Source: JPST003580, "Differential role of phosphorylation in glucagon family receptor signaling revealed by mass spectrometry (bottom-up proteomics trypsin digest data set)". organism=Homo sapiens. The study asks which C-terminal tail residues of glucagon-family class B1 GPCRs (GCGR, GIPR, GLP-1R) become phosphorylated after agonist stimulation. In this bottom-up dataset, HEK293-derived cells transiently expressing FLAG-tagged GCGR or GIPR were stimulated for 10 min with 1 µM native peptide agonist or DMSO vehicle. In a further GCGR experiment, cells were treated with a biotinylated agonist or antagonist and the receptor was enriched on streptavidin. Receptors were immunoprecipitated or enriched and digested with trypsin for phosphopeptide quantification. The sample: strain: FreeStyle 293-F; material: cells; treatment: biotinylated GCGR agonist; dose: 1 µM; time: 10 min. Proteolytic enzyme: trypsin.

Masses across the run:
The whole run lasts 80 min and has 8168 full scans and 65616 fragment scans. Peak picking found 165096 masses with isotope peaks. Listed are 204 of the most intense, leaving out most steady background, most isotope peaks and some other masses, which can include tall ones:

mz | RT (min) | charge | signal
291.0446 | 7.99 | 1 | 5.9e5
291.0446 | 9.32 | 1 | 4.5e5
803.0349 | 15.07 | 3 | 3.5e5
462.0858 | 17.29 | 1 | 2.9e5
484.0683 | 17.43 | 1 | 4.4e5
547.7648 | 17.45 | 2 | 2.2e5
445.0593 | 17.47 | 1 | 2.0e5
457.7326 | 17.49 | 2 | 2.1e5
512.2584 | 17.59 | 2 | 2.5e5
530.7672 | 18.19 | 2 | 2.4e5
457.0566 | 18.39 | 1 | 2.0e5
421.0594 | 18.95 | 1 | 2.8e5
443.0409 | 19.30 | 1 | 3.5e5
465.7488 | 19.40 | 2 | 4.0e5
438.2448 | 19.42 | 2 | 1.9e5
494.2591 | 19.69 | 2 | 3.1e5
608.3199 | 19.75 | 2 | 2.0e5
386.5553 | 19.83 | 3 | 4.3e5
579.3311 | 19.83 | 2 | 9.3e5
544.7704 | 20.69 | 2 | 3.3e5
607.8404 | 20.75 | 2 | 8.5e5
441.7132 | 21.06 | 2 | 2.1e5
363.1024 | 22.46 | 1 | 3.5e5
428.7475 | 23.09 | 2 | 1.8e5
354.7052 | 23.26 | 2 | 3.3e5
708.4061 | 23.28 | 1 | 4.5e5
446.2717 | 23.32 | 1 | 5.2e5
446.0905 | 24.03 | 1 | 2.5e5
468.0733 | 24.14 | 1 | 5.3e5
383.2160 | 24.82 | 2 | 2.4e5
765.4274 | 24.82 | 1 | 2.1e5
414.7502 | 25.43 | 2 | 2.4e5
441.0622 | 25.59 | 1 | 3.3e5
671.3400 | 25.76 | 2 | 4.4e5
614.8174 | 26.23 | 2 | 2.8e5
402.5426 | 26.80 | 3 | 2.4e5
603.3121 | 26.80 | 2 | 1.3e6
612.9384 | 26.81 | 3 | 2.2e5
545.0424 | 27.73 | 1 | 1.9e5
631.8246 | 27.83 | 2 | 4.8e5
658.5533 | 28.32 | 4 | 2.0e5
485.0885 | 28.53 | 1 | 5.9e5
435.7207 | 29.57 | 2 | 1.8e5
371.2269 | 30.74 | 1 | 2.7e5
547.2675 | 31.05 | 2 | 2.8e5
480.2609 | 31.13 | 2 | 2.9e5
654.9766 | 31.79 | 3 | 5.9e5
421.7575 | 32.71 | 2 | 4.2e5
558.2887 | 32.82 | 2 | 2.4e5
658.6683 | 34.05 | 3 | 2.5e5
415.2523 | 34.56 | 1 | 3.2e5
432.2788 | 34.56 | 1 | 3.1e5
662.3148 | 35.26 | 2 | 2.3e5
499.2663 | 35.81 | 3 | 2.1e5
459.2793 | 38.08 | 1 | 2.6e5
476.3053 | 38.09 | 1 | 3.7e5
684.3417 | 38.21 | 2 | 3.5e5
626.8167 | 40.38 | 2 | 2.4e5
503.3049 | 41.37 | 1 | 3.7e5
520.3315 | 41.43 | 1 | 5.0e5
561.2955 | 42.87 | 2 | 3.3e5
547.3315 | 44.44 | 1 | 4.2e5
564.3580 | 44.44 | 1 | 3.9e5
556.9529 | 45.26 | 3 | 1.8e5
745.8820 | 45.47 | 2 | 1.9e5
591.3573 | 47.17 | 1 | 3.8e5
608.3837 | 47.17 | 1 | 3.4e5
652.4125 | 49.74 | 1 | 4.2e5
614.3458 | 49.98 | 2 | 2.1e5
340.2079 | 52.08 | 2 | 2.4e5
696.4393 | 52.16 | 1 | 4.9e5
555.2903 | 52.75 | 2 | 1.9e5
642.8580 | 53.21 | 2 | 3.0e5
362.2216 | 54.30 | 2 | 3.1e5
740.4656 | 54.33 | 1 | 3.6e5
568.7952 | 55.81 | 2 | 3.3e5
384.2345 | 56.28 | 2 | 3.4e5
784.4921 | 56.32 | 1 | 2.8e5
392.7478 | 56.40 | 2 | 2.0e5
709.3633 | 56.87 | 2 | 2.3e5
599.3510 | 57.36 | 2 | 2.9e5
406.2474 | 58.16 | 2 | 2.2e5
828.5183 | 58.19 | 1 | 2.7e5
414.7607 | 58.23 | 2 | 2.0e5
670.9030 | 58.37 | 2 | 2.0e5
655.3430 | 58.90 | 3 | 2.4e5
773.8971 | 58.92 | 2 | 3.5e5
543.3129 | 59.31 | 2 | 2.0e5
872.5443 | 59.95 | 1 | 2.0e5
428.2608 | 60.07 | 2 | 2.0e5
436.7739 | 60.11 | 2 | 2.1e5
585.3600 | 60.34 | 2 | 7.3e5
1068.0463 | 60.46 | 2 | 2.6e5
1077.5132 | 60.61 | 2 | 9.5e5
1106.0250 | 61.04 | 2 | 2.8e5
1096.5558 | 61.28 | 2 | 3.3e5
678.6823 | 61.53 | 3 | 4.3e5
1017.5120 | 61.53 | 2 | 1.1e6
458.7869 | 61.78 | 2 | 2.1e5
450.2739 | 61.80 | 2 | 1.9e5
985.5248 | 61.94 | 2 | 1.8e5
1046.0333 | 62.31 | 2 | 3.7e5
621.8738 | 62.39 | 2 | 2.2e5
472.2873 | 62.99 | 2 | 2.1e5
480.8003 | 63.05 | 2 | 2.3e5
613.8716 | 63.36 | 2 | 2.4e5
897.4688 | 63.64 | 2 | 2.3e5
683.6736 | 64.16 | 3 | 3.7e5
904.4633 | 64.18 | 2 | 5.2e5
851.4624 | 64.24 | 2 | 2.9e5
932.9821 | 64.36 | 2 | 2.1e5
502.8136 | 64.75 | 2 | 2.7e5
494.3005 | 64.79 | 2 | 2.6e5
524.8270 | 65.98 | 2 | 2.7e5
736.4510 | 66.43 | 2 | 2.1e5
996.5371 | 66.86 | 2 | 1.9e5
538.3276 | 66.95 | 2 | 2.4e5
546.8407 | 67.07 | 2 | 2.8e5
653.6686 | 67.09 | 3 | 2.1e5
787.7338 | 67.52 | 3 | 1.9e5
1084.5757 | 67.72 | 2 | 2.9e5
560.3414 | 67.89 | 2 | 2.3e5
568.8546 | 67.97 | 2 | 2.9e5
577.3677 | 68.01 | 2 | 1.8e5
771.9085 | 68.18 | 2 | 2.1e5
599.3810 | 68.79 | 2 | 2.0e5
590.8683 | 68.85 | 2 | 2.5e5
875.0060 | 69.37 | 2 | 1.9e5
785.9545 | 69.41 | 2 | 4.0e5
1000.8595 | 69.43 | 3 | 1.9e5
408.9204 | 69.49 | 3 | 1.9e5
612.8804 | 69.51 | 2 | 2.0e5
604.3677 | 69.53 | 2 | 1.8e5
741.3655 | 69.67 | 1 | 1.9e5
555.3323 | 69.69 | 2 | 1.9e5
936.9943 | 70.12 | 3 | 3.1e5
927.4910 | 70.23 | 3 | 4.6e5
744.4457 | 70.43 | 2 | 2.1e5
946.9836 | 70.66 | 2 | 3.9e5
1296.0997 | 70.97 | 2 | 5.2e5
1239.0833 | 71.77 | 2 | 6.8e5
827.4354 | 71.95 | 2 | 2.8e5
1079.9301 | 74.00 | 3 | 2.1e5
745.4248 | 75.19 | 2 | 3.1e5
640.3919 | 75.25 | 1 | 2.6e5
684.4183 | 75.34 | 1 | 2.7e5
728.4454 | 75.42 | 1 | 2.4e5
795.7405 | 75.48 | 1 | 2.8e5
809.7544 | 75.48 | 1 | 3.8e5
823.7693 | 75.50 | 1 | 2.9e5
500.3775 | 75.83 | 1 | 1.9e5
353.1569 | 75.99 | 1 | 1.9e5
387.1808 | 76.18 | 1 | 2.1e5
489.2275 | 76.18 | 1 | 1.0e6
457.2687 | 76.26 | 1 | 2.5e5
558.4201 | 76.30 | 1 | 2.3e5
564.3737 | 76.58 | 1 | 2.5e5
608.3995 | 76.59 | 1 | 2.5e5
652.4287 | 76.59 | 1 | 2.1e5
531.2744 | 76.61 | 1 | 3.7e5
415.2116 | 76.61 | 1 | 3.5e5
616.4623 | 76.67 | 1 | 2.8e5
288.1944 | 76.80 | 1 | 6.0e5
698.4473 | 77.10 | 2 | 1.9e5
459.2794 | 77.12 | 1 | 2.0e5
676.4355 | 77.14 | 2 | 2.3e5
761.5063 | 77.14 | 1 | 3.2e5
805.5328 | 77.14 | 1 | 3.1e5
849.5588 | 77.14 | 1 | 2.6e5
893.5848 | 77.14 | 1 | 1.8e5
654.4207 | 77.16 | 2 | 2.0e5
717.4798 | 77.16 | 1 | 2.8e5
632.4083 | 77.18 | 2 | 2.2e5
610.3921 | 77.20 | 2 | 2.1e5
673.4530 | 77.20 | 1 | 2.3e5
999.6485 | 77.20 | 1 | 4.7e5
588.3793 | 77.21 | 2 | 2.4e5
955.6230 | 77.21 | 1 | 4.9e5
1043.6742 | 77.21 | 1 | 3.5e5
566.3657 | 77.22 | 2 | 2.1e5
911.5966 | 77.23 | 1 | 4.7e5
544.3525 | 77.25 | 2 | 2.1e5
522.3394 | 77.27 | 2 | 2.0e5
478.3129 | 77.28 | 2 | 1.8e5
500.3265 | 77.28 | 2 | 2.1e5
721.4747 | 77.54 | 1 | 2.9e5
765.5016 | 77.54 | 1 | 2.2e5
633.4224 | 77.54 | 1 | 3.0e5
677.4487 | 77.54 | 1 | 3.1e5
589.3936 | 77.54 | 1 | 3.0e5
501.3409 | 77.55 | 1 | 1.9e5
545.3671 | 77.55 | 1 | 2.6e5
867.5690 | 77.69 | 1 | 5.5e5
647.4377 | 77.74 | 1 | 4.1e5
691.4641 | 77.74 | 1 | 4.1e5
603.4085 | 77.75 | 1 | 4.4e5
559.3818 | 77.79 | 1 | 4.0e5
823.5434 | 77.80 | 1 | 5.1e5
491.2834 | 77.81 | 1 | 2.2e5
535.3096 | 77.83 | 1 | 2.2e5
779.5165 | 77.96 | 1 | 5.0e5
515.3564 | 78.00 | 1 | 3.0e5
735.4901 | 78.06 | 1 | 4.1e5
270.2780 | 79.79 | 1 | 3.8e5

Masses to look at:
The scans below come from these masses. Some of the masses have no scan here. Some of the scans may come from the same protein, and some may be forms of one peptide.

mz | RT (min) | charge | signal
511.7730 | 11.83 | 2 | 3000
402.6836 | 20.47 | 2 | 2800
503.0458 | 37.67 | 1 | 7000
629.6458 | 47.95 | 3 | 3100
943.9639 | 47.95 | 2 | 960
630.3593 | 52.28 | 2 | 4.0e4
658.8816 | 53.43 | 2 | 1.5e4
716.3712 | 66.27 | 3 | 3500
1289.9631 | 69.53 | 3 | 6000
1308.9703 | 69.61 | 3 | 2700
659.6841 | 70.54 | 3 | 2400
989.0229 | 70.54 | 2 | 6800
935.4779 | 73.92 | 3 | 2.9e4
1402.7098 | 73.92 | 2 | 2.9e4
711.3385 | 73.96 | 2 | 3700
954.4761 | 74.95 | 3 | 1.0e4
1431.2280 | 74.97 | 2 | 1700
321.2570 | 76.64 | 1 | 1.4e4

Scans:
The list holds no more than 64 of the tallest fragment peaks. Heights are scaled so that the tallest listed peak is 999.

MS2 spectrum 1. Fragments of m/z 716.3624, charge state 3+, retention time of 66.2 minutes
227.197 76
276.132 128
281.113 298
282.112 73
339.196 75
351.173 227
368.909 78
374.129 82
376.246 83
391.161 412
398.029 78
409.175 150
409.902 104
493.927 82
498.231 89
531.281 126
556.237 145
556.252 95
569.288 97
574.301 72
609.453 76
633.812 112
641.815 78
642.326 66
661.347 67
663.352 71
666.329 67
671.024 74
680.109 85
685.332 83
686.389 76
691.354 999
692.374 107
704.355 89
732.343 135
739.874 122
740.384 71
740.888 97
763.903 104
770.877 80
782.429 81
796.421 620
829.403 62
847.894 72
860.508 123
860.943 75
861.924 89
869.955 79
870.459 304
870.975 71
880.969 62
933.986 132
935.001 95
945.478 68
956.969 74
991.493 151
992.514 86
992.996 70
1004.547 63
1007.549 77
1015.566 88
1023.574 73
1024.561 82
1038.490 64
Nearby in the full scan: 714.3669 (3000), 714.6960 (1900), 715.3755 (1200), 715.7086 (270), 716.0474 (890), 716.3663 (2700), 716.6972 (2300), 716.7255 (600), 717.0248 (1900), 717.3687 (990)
Assignments:
y2 +DF: 281.113
y3 +Q: 409.175
y4 +F: 556.237
b3 +NVH: 351.173
b5 +FA: 569.288
b6 +Y: 732.343
b7 +P: 829.403
b11++: 641.815
b12++ +V: 691.354
b13++ +P: 739.874
b14++ +I: 796.421
b15++ +F: 869.955
b16++ +Q: 933.986
b17++ +D: 991.493
y3-H2O: 391.161
b15-H2O++: 860.943
a6: 704.355
FQ internal: 276.132
Candidates:
1) NVHFAYPARPEVPIFQDF: high, 99%
Source protein: ATP-binding cassette sub-family B member 10, mitochondrial (ABCB10, Q9NRK6)

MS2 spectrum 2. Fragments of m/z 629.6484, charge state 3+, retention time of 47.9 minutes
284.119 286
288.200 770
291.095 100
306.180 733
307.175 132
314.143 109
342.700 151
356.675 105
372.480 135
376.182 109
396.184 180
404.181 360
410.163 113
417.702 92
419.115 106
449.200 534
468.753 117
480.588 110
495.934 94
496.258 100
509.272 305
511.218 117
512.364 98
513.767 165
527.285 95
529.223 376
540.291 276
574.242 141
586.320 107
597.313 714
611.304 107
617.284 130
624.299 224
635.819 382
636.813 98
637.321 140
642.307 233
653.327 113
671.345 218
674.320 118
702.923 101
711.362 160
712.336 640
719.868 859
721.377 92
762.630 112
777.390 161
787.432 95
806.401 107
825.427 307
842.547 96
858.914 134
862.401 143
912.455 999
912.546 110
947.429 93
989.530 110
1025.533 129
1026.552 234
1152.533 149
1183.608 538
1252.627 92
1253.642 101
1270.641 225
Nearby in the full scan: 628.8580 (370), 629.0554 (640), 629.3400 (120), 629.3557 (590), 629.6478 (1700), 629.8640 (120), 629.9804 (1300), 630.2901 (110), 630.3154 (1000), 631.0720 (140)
Assignments:
y2 +IR: 288.200
y4 +HD: 540.291
y5 +G: 597.313
y6 +D: 712.336
y6++: 356.675
y7 +L: 825.427
y8 +S: 912.455
y9 +I: 1025.533
y11 +GT: 1183.608
y12 +S: 1270.641
y12++: 635.819
y13++ +A: 671.345
y14++ +P: 719.868
y15++ +D: 777.390
y16++ +Y: 858.914
b3 +[+57.0215]-LYD: 449.200
b5 +PA: 617.284
b8 +SGT: 862.401
y12-H2O: 1252.627
y14-NH3++: 711.362
a2: 306.180
PASGTI internal: 527.285
Candidates:
1) [+57.0215]-LYDPASGTISLDGHDIR: fairly high, 85%
Source protein: ATP-binding cassette sub-family B member 10, mitochondrial (ABCB10, Q9NRK6)

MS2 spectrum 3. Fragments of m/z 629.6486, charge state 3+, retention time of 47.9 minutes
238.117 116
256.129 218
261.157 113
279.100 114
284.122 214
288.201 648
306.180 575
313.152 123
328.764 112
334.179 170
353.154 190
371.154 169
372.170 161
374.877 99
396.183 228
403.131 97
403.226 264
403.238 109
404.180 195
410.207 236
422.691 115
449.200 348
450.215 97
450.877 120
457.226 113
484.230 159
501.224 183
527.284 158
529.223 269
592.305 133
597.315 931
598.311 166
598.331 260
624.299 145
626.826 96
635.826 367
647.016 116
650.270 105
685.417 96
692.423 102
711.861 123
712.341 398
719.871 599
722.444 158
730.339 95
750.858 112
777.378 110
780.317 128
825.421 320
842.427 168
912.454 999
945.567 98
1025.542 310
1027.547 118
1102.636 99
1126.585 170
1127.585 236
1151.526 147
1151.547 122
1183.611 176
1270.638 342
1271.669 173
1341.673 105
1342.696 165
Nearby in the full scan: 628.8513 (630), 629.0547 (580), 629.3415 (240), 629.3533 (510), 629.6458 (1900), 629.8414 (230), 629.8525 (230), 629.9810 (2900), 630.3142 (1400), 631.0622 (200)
The same precursor as scan 2 and at about the same time. Recurring here: scan 2's y7, y8, y9, y11, y12, y12++, y14++ and y15++.
Assignments:
y2 +IR: 288.201
y3 +D: 403.226
y5 +GH: 597.315
y6 +D: 712.341
y7 +L: 825.421
y8 +S: 912.454
y9 +I: 1025.542
y10 +T: 1126.585
y11 +G: 1183.611
y11++: 592.305
y12 +S: 1270.638
y12++: 635.826
y13 +A: 1341.673
y14++ +P: 719.871
y15++ +D: 777.378
b2 +[+57.0215]-LY: 334.179
b3 +D: 449.200
y12-H2O++: 626.826
a2: 306.180
PAS-H2O internal: 238.117
PAS internal: 256.129
YD internal: 279.100
DPA internal: 284.122
PASG internal: 313.152
DPAS internal: 371.154
PASGTI internal: 527.284
y10 13C: 1127.585
Candidates:
1) [+57.0215]-LYDPASGTISLDGHDIR: medium, 65%
Source protein: ATP-binding cassette sub-family B member 10, mitochondrial (ABCB10, Q9NRK6), if the peptide is right

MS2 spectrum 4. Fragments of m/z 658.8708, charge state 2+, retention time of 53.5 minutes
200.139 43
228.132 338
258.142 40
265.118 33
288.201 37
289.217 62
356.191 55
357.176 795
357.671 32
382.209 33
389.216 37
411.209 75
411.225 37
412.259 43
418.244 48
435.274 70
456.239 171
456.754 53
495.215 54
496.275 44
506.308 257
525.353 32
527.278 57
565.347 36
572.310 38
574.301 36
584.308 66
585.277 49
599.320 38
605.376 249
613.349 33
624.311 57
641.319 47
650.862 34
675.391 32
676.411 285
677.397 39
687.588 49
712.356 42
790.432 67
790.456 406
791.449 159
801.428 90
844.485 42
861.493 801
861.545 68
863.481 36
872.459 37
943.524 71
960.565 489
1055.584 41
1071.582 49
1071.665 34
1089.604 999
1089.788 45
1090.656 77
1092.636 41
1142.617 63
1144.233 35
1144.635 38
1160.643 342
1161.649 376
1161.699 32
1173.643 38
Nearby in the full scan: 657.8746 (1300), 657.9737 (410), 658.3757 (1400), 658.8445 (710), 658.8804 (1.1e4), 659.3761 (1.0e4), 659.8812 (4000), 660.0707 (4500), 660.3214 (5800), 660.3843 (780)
Assignments:
y2 +IR: 288.201
y3 +F: 435.274
y4 +A: 506.308
y5 +V: 605.376
y6 +A: 676.411
y7 +N: 790.456
y8 +A: 861.493
y9 +V: 960.565
y10 +E: 1089.604
y11 +A: 1160.643
b2 +[+57.0215]-VA: 228.132
b3 +E: 357.176
b4 +V: 456.239
b5 +A: 527.278
b6 +N: 641.319
b7 +A: 712.356
b11: 1142.617
y3-NH3: 418.244
y9-NH3: 943.524
y10-H2O: 1071.582
y11-NH3++: 572.310
a2: 200.139
VANA internal: 356.191
AVAF internal: 389.216
y11 13C: 1161.649
Candidates:
1) [+57.0215]-VAEVANAVAFIR: fairly high, 85%
Source protein: ATP-binding cassette sub-family B member 10, mitochondrial (ABCB10, Q9NRK6)

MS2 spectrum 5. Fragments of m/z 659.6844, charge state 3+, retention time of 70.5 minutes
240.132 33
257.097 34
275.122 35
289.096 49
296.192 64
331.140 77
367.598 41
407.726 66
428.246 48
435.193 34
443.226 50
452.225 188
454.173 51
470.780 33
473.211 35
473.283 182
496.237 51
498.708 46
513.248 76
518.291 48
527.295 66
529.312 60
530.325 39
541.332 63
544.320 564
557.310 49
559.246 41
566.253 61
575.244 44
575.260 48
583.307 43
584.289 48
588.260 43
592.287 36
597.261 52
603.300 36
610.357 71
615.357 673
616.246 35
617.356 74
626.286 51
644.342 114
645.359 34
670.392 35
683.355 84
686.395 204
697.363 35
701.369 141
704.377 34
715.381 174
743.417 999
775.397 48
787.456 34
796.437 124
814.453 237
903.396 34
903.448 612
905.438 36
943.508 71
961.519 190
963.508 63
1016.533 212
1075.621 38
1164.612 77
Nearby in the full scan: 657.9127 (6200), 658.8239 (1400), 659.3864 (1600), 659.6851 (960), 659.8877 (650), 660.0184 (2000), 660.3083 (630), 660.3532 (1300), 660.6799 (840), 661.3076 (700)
Assignments:
y4: 473.283
y5 +A: 544.320
y6 +A: 615.357
y7 +A: 686.395
y8 +G: 743.417
y9 +C[+57.0215]: 903.448
y9++: 452.225
y10 +L: 1016.533
b5: 557.310
b6 +S: 644.342
b7 +A: 715.381
b8 +V: 814.453
b9 +F: 961.519
y5-NH3: 527.295
b8-H2O: 796.437
b9-H2O: 943.508
C[+57.0215]GA internal: 289.096
Candidates:
1) LC[+57.0215]LGLSAVFLC[+57.0215]GAAANAIR: high, 99%
Source protein: ATP-binding cassette sub-family B member 10, mitochondrial (ABCB10, Q9NRK6)

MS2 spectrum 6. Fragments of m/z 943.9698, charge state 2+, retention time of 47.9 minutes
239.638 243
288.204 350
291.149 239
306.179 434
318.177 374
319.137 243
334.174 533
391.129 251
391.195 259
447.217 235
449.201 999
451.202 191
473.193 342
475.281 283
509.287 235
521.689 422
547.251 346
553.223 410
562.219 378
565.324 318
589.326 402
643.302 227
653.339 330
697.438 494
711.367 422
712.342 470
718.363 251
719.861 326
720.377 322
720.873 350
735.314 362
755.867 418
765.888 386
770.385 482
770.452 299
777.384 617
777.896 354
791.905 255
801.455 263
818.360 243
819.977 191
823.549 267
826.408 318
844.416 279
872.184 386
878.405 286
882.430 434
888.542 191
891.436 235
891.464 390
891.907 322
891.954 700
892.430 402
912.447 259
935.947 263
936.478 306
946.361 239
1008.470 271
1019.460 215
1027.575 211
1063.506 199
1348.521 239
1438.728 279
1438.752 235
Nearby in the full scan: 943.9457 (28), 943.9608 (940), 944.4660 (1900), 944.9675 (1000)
Assignments:
y2 +IR: 288.204
y6: 712.342
y8 +SL: 912.447
y14: 1438.728
y14++: 719.861
y15++ +D: 777.384
b2 +[+57.0215]-LY: 334.174
b3 +D: 449.201
y14-NH3++: 711.367
a2: 306.179
Candidates:
1) [+57.0215]-LYDPASGTISLDGHDIR: very low, 35%
Source protein: ATP-binding cassette sub-family B member 10, mitochondrial (ABCB10, Q9NRK6), if the peptide is right

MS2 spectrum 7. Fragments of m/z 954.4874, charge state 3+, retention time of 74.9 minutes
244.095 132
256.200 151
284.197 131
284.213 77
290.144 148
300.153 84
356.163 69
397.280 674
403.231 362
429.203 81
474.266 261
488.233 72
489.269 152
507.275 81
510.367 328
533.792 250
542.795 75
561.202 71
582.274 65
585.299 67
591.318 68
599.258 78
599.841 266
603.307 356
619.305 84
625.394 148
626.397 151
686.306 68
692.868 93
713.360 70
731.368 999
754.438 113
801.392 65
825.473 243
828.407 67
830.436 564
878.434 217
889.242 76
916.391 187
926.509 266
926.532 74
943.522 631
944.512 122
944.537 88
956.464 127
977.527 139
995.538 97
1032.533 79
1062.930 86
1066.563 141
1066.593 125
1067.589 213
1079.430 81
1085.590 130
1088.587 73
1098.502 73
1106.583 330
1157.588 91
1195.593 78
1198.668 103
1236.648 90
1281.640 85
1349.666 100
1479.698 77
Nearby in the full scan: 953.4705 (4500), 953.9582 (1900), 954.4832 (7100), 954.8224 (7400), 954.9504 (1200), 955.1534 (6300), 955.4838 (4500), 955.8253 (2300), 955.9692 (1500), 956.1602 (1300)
Assignments:
y2 +DR: 290.144
y3 +L: 403.231
y4 +A: 474.266
y5 +E: 603.307
y6 +Q: 731.368
y7 +V: 830.436
y8 +L: 943.522
y9 +Y: 1106.583
y11 +NE: 1349.666
b2 +[+57.0215]-IL: 284.197
b3 +L: 397.280
b4 +L: 510.367
b5 +D: 625.394
b6 +E: 754.438
b7 +A: 825.473
b8 +T: 926.509
y5-H2O: 585.299
y6-H2O: 713.360
y9-H2O: 1088.587
b9-H2O: 995.538
b10-H2O: 1066.563
a2: 256.200
EN internal: 244.095
ALD internal: 300.153
Candidates:
1) [+57.0215]-ILLLDEATSALDAENEYLVQEALDR: medium, 75%
Source protein: ATP-binding cassette sub-family B member 10, mitochondrial (ABCB10, Q9NRK6), if the peptide is right

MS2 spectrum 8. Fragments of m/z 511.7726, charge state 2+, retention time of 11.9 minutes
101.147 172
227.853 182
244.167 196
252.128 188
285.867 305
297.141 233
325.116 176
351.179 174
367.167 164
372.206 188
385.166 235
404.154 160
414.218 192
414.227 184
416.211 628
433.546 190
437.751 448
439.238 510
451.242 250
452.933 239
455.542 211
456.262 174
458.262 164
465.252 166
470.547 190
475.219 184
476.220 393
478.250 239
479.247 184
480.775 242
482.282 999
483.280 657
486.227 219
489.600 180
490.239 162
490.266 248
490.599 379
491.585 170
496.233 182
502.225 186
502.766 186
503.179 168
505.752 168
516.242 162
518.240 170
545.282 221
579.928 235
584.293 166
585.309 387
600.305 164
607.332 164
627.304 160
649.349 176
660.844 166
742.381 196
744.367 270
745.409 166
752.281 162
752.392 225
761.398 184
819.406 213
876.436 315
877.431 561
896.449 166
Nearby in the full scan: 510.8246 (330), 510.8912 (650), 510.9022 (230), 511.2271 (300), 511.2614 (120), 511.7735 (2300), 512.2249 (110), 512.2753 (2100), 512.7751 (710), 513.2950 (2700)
Assignments:
y4: 416.211
y6 +AP: 584.293
y8 +PA: 752.392
b4: 439.238
b6 +AP: 607.332
b8 +PG: 761.398
b9 +D: 876.436
y5-NH3: 496.233
b3-NH3: 351.179
b8-NH3: 744.367
b8-H2O++: 372.206
precursor-H2O++: 502.766
Candidates:
1) [+57.0215]-RGPAAPPGDK: very low, 25%
Source protein: ATP-binding cassette sub-family B member 10, mitochondrial (ABCB10, Q9NRK6), if the peptide is right

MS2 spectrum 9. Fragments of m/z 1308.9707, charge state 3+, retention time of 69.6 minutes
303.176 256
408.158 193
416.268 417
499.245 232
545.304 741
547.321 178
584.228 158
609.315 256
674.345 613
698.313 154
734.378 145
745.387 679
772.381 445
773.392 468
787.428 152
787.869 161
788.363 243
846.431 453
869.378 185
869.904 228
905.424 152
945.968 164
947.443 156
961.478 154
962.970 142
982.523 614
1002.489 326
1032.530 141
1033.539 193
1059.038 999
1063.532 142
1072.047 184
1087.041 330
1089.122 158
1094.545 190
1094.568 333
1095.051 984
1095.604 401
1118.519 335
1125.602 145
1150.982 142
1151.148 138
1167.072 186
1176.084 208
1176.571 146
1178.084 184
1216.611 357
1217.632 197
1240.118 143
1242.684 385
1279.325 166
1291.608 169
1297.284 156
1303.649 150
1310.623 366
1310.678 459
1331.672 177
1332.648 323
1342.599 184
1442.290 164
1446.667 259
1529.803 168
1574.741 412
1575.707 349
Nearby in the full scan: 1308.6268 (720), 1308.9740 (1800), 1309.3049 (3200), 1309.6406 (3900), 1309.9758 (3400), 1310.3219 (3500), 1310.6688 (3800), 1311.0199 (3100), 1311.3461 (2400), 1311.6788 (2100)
Assignments: none
Candidates: no confident match

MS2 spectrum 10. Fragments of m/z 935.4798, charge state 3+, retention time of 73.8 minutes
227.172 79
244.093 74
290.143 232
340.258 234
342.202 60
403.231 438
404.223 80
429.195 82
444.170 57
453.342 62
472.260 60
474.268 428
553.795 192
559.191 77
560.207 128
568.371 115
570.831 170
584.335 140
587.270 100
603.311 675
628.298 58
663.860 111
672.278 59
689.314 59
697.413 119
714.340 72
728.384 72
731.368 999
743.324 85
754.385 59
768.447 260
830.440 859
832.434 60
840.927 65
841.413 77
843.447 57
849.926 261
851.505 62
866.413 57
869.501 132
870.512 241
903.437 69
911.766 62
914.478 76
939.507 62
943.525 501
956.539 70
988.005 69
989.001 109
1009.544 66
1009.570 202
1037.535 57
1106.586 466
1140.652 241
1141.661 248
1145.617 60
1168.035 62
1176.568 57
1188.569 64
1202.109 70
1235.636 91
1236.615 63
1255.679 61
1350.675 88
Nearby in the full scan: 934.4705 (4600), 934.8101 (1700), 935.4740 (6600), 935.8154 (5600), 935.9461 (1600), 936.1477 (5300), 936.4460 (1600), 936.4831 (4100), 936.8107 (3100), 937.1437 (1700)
Assignments:
y2 +DR: 290.143
y3 +L: 403.231
y4 +A: 474.268
y5 +E: 603.311
y6 +Q: 731.368
y7 +V: 830.440
y8 +L: 943.525
y8++: 472.260
y9 +Y: 1106.586
y9++: 553.795
y10 +E: 1235.636
y21++: 1176.568
b2 +IL: 227.172
b3 +L: 340.258
b4 +L: 453.342
b5 +D: 568.371
b6 +E: 697.413
b7 +A: 768.447
b8 +T: 869.501
b9 +S: 956.539
b11 +AL: 1140.652
b12 +D: 1255.679
y6-NH3: 714.340
y21-NH3++: 1168.035
b10-H2O: 1009.544
EN internal: 244.093
LLD internal: 342.202
LDEA internal: 429.195
AENE internal: 444.170
b11 13C: 1141.661
Candidates:
1) ILLLDEATSALDAENEYLVQEALDR: high, 99%
Source protein: ATP-binding cassette sub-family B member 10, mitochondrial (ABCB10, Q9NRK6)

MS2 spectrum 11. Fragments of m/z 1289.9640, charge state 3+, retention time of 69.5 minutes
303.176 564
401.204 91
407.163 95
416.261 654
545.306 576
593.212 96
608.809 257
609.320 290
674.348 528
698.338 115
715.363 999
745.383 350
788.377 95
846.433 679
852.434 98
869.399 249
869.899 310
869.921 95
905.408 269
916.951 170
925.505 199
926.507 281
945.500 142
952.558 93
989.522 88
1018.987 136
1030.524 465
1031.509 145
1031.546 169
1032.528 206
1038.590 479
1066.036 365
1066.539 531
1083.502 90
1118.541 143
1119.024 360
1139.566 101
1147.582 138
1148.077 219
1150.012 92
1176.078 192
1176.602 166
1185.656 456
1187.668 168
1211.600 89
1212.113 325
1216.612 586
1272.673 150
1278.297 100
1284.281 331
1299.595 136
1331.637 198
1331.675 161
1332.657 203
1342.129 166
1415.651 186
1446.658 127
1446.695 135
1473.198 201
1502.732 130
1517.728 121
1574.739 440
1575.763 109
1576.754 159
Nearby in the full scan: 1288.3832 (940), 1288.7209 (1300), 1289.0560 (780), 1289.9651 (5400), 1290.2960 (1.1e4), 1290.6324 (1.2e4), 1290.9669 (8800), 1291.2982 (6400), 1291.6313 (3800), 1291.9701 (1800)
Assignments:
y2 +QR: 303.176
y3 +I: 416.261
y4 +E: 545.306
y5 +E: 674.348
y6 +A: 745.383
y7 +T: 846.433
y8 +V: 945.500
y9 +S: 1032.528
y11 +PS: 1216.612
y11++: 608.809
y12 +D: 1331.637
y13 +D: 1446.658
y14 +A: 1517.728
y15 +G: 1574.739
y16++ +Y: 869.399
y21++: 1118.541
y25++: 1342.129
y26++ +F: 1415.651
b7: 715.363
b9 +PI: 925.505
b10 +L: 1038.590
b11 +F: 1185.656
b12 +S: 1272.673
b7-NH3: 698.338
b14-NH3: 1502.732
precursor-NH3+++: 1284.281
SIAE internal: 401.204
y16++ 13C: 869.899
Candidates:
1) IGTVSQEPILFSC[+57.0215]SIAENIAYGADDPSSVTAEEIQR: high, 99%
Source protein: ATP-binding cassette sub-family B member 10, mitochondrial (ABCB10, Q9NRK6)

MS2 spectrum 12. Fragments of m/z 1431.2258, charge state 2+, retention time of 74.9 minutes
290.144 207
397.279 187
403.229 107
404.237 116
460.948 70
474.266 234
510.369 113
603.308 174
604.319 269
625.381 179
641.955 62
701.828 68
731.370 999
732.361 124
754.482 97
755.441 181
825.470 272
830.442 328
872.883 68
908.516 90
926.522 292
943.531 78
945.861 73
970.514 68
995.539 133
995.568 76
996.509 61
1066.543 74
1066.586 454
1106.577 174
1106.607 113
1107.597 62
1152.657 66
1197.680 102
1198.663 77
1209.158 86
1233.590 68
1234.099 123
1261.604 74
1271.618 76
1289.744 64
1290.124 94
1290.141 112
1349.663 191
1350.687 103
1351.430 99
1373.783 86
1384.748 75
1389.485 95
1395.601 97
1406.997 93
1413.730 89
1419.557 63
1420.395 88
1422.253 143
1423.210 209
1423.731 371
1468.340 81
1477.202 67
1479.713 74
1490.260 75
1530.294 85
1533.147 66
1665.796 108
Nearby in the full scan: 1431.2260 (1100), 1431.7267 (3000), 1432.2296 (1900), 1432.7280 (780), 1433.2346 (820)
Compared with scan 10, the neutral mass is about 57.02 Da heavier. The peaks in common include that scan's y2, y3, y4, y5, y6, y7, y8 and y9. Moved by the same mass: scan 10's b3 to 397.279, b4 to 510.369, b5 to 625.381, b7 to 825.470, b8 to 926.522.
Assignments:
y2 +DR: 290.144
y3 +L: 403.229
y4 +A: 474.266
y5 +E: 603.308
y6 +Q: 731.370
y7 +V: 830.442
y8 +L: 943.531
y9 +Y: 1106.577
y11 +NE: 1349.663
b3 +[+57.0215]-ILL: 397.279
b4 +L: 510.369
b5 +D: 625.381
b7 +EA: 825.470
b8 +T: 926.522
b11 +SAL: 1197.680
b8-H2O: 908.516
b9-H2O: 995.539
b10-H2O: 1066.586
Candidates:
1) [+57.0215]-ILLLDEATSALDAENEYLVQEALDR: medium, 75%
Source protein: ATP-binding cassette sub-family B member 10, mitochondrial (ABCB10, Q9NRK6), if the peptide is right

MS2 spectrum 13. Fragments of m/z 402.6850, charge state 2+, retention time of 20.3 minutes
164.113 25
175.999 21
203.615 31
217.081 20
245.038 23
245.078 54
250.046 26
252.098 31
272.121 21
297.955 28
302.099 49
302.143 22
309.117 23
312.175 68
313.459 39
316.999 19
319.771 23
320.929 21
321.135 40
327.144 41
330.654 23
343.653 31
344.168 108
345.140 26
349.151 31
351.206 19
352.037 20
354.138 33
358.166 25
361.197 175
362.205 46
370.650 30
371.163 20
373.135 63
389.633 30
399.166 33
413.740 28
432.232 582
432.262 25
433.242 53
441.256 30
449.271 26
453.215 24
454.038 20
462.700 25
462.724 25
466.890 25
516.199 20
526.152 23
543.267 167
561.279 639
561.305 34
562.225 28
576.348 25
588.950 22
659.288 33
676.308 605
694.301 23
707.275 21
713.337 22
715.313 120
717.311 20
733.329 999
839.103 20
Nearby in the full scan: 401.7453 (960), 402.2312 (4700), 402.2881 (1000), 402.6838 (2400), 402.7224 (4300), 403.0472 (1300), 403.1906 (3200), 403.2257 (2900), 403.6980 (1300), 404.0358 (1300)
Assignments:
y2 +WR: 361.197
y3 +A: 432.232
y4 +E: 561.279
y5 +D: 676.308
y6 +G: 733.329
b4: 373.135
y2-NH3: 344.168
y4-H2O: 543.267
y5-NH3: 659.288
y6-H2O: 715.313
y6-H2O++: 358.166
a4: 345.140
DE-CO internal: 217.081
DE internal: 245.078
GDE internal: 302.099
Candidates:
1) AGDEAWR: high, 99%
Source protein: ATP-binding cassette sub-family B member 10, mitochondrial (ABCB10, Q9NRK6)

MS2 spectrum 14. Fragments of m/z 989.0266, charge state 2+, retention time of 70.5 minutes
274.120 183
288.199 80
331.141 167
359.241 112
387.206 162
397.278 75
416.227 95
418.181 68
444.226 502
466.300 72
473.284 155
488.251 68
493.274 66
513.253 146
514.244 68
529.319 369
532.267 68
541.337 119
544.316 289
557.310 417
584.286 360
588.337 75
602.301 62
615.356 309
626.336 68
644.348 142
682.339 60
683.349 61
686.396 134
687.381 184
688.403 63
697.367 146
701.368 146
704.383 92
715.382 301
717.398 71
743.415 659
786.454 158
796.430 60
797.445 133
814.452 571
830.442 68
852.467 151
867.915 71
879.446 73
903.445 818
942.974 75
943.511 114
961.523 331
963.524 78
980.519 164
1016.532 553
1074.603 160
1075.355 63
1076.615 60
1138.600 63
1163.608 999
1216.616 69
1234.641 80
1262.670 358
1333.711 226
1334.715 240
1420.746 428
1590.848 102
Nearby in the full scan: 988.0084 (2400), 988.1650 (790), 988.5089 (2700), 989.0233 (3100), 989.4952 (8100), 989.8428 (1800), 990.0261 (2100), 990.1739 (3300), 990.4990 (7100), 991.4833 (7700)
Same neutral mass as scan 5, at another charge and at about the same time. Shared peaks include that scan's b9, y4, y5, y6, y7, y8, y9 and y10.
Assignments:
y2 +IR: 288.199
y3 +A: 359.241
y4 +N: 473.284
y5 +A: 544.316
y6 +A: 615.356
y7 +A: 686.396
y8 +G: 743.415
y9 +C[+57.0215]: 903.445
y10 +L: 1016.532
y11 +F: 1163.608
y12 +V: 1262.670
y13 +A: 1333.711
y14 +S: 1420.746
y16 +GL: 1590.848
y17++ +L: 852.467
b2 +LC[+57.0215]: 274.120
b3 +L: 387.206
b4 +G: 444.226
b5 +L: 557.310
b6 +S: 644.348
b7 +A: 715.382
b8 +V: 814.452
b9 +F: 961.523
b10 +L: 1074.603
b11 +C[+57.0215]: 1234.641
b6-H2O: 626.336
b7-H2O: 697.367
b8-H2O: 796.430
b9-H2O: 943.511
b11-H2O: 1216.616
a5: 529.319
a8: 786.454
precursor-NH3++: 980.519
C[+57.0215]LG internal: 331.141
y13 13C: 1334.715
Candidates:
1) LC[+57.0215]LGLSAVFLC[+57.0215]GAAANAIR: high, 99%
Source protein: ATP-binding cassette sub-family B member 10, mitochondrial (ABCB10, Q9NRK6)

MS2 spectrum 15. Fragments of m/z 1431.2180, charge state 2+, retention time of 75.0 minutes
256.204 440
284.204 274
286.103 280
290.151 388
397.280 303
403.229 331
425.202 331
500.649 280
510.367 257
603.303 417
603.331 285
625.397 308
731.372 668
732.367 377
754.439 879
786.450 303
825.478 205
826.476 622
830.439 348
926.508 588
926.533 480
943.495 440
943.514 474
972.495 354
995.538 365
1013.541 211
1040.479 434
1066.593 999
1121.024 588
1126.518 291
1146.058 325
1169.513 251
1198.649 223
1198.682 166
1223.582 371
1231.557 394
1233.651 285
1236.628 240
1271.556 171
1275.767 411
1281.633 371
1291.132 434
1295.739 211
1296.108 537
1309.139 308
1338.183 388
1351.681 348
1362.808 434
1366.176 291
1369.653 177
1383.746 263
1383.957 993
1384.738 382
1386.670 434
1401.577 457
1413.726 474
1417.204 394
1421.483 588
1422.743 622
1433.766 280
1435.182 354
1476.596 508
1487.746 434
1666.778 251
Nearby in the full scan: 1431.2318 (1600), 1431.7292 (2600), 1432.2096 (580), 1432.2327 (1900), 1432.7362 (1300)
Against scan 10, this peptide measures about 57.00 Da heavier. Recurring here: scan 10's y2, y3, y5, y6, y7 and y8. Moved by the same mass: scan 10's b8 to 926.508, b9 to 1013.541.
Assignments:
y2 +DR: 290.151
y3 +L: 403.229
y5 +EA: 603.303
y6 +Q: 731.372
y7 +V: 830.439
y8 +L: 943.514
b3 +[+57.0215]-ILL: 397.280
b4 +L: 510.367
b5 +D: 625.397
b6 +E: 754.439
b7 +A: 825.478
b8 +T: 926.508
b9 +S: 1013.541
b13: 1383.746
b9-H2O: 995.538
b10-H2O: 1066.593
a2: 256.204
b13 13C: 1384.738
Candidates:
1) [+57.0215]-ILLLDEATSALDAENEYLVQEALDR: medium, 75%
Source protein: ATP-binding cassette sub-family B member 10, mitochondrial (ABCB10, Q9NRK6), if the peptide is right

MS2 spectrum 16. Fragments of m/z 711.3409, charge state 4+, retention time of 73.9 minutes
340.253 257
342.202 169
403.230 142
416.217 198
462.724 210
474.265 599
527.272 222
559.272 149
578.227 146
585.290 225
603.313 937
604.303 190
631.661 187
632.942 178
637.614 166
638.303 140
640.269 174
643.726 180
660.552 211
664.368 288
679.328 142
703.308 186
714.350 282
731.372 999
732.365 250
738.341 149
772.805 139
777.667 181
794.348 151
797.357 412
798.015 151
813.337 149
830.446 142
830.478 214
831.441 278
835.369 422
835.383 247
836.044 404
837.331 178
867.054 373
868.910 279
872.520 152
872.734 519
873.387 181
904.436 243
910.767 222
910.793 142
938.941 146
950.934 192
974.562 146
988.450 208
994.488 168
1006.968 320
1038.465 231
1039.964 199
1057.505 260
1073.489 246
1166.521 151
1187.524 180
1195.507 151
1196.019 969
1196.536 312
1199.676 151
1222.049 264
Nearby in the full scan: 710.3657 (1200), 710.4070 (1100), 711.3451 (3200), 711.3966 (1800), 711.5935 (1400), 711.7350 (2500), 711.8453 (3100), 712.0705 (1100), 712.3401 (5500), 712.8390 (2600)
Assignments:
y3 +LDR: 403.230
y4 +A: 474.265
y5 +E: 603.313
y6 +Q: 731.372
y7 +V: 830.446
y13++: 794.348
y19++: 1073.489
y21++ +DE: 1195.507
b3 +ILL: 340.253
y5-H2O: 585.290
y6-NH3: 714.350
LLD internal: 342.202
Candidates:
1) ILLLDEATSALDAENEYLVQEALDR, carrying a calcium ion in place of two protons (+37.947 Da) at an undetermined site: low, 40%
Source protein: ATP-binding cassette sub-family B member 10, mitochondrial (ABCB10, Q9NRK6), if the peptide is right

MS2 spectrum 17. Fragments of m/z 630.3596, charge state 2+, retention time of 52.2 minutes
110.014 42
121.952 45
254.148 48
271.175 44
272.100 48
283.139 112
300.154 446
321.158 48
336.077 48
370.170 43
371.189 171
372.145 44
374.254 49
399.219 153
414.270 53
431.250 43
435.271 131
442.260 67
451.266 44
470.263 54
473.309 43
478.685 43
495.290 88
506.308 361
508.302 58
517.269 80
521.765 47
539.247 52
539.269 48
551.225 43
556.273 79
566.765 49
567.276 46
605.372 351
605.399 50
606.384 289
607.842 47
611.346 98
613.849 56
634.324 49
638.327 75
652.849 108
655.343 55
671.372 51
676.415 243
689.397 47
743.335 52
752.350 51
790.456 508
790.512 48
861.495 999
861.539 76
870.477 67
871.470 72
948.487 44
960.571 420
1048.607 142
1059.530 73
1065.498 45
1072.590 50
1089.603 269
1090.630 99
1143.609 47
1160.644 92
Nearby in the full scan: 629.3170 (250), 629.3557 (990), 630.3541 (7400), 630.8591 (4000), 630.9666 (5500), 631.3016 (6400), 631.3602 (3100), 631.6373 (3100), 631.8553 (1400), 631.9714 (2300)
Against scan 4, this peptide measures about 57.02 Da lighter. The peaks in common include that scan's y4, y5, y6, y7, y8, y9, y10 and y11. Moved by the same mass: scan 4's b3 to 300.154, b4 to 399.219, b5 to 470.263, b7 to 655.343.
Assignments:
y3 +FIR: 435.271
y4 +A: 506.308
y5 +V: 605.372
y6 +A: 676.415
y7 +N: 790.456
y8 +A: 861.495
y8++: 431.250
y9 +V: 960.571
y10 +E: 1089.603
y11 +A: 1160.644
b3 +VAE: 300.154
b4 +V: 399.219
b5 +A: 470.263
b7 +NA: 655.343
y2-NH3: 271.175
y10-NH3: 1072.590
y11-NH3: 1143.609
b6-NH3: 567.276
AEVA internal: 371.189
Candidates:
1) VAEVANAVAFIR: high, 99%
Source protein: ATP-binding cassette sub-family B member 10, mitochondrial (ABCB10, Q9NRK6)

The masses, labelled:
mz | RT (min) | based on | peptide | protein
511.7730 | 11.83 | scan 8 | [+57.0215]-RGPAAPPGDK (only a guess) | ABCB10, if the peptide is right
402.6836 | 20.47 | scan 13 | AGDEAWR | ABCB10
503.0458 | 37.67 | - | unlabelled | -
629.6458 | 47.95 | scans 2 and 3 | [+57.0215]-LYDPASGTISLDGHDIR | ABCB10
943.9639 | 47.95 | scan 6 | [+57.0215]-LYDPASGTISLDGHDIR (only a guess) | ABCB10, if the peptide is right
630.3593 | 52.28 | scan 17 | VAEVANAVAFIR | ABCB10
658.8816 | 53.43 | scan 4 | [+57.0215]-VAEVANAVAFIR | ABCB10
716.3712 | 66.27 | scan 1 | NVHFAYPARPEVPIFQDF | ABCB10
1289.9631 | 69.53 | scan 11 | IGTVSQEPILFSC[+57.0215]SIAENIAYGADDPSSVTAEEIQR | ABCB10
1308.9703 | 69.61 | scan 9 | unlabelled | -
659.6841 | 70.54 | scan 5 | LC[+57.0215]LGLSAVFLC[+57.0215]GAAANAIR | ABCB10
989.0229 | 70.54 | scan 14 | LC[+57.0215]LGLSAVFLC[+57.0215]GAAANAIR | ABCB10
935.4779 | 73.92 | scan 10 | ILLLDEATSALDAENEYLVQEALDR | ABCB10
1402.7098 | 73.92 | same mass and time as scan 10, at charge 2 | ILLLDEATSALDAENEYLVQEALDR | ABCB10
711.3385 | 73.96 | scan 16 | ILLLDEATSALDAENEYLVQEALDR and a calcium ion in place of two protons (+37.947 Da), position not fixed by the fragments (only a guess) | ABCB10, if the peptide is right
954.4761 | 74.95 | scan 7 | [+57.0215]-ILLLDEATSALDAENEYLVQEALDR (uncertain) | ABCB10, if the peptide is right
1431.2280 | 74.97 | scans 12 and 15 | [+57.0215]-ILLLDEATSALDAENEYLVQEALDR (uncertain) | ABCB10, if the peptide is right
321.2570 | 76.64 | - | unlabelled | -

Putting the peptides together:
- Scans 1, 2, 4, 5, 10, 11, 13, 14 and 17: 7 peptides of ATP-binding cassette sub-family B member 10, mitochondrial (ABCB10, Q9NRK6). These scans cover residues 128-134, 214-232, 496-513, 543-559, 570-617 and 654-678 of its 738 residues. Scans 3, 6, 7, 8, 12, 15 and 16 may belong here too.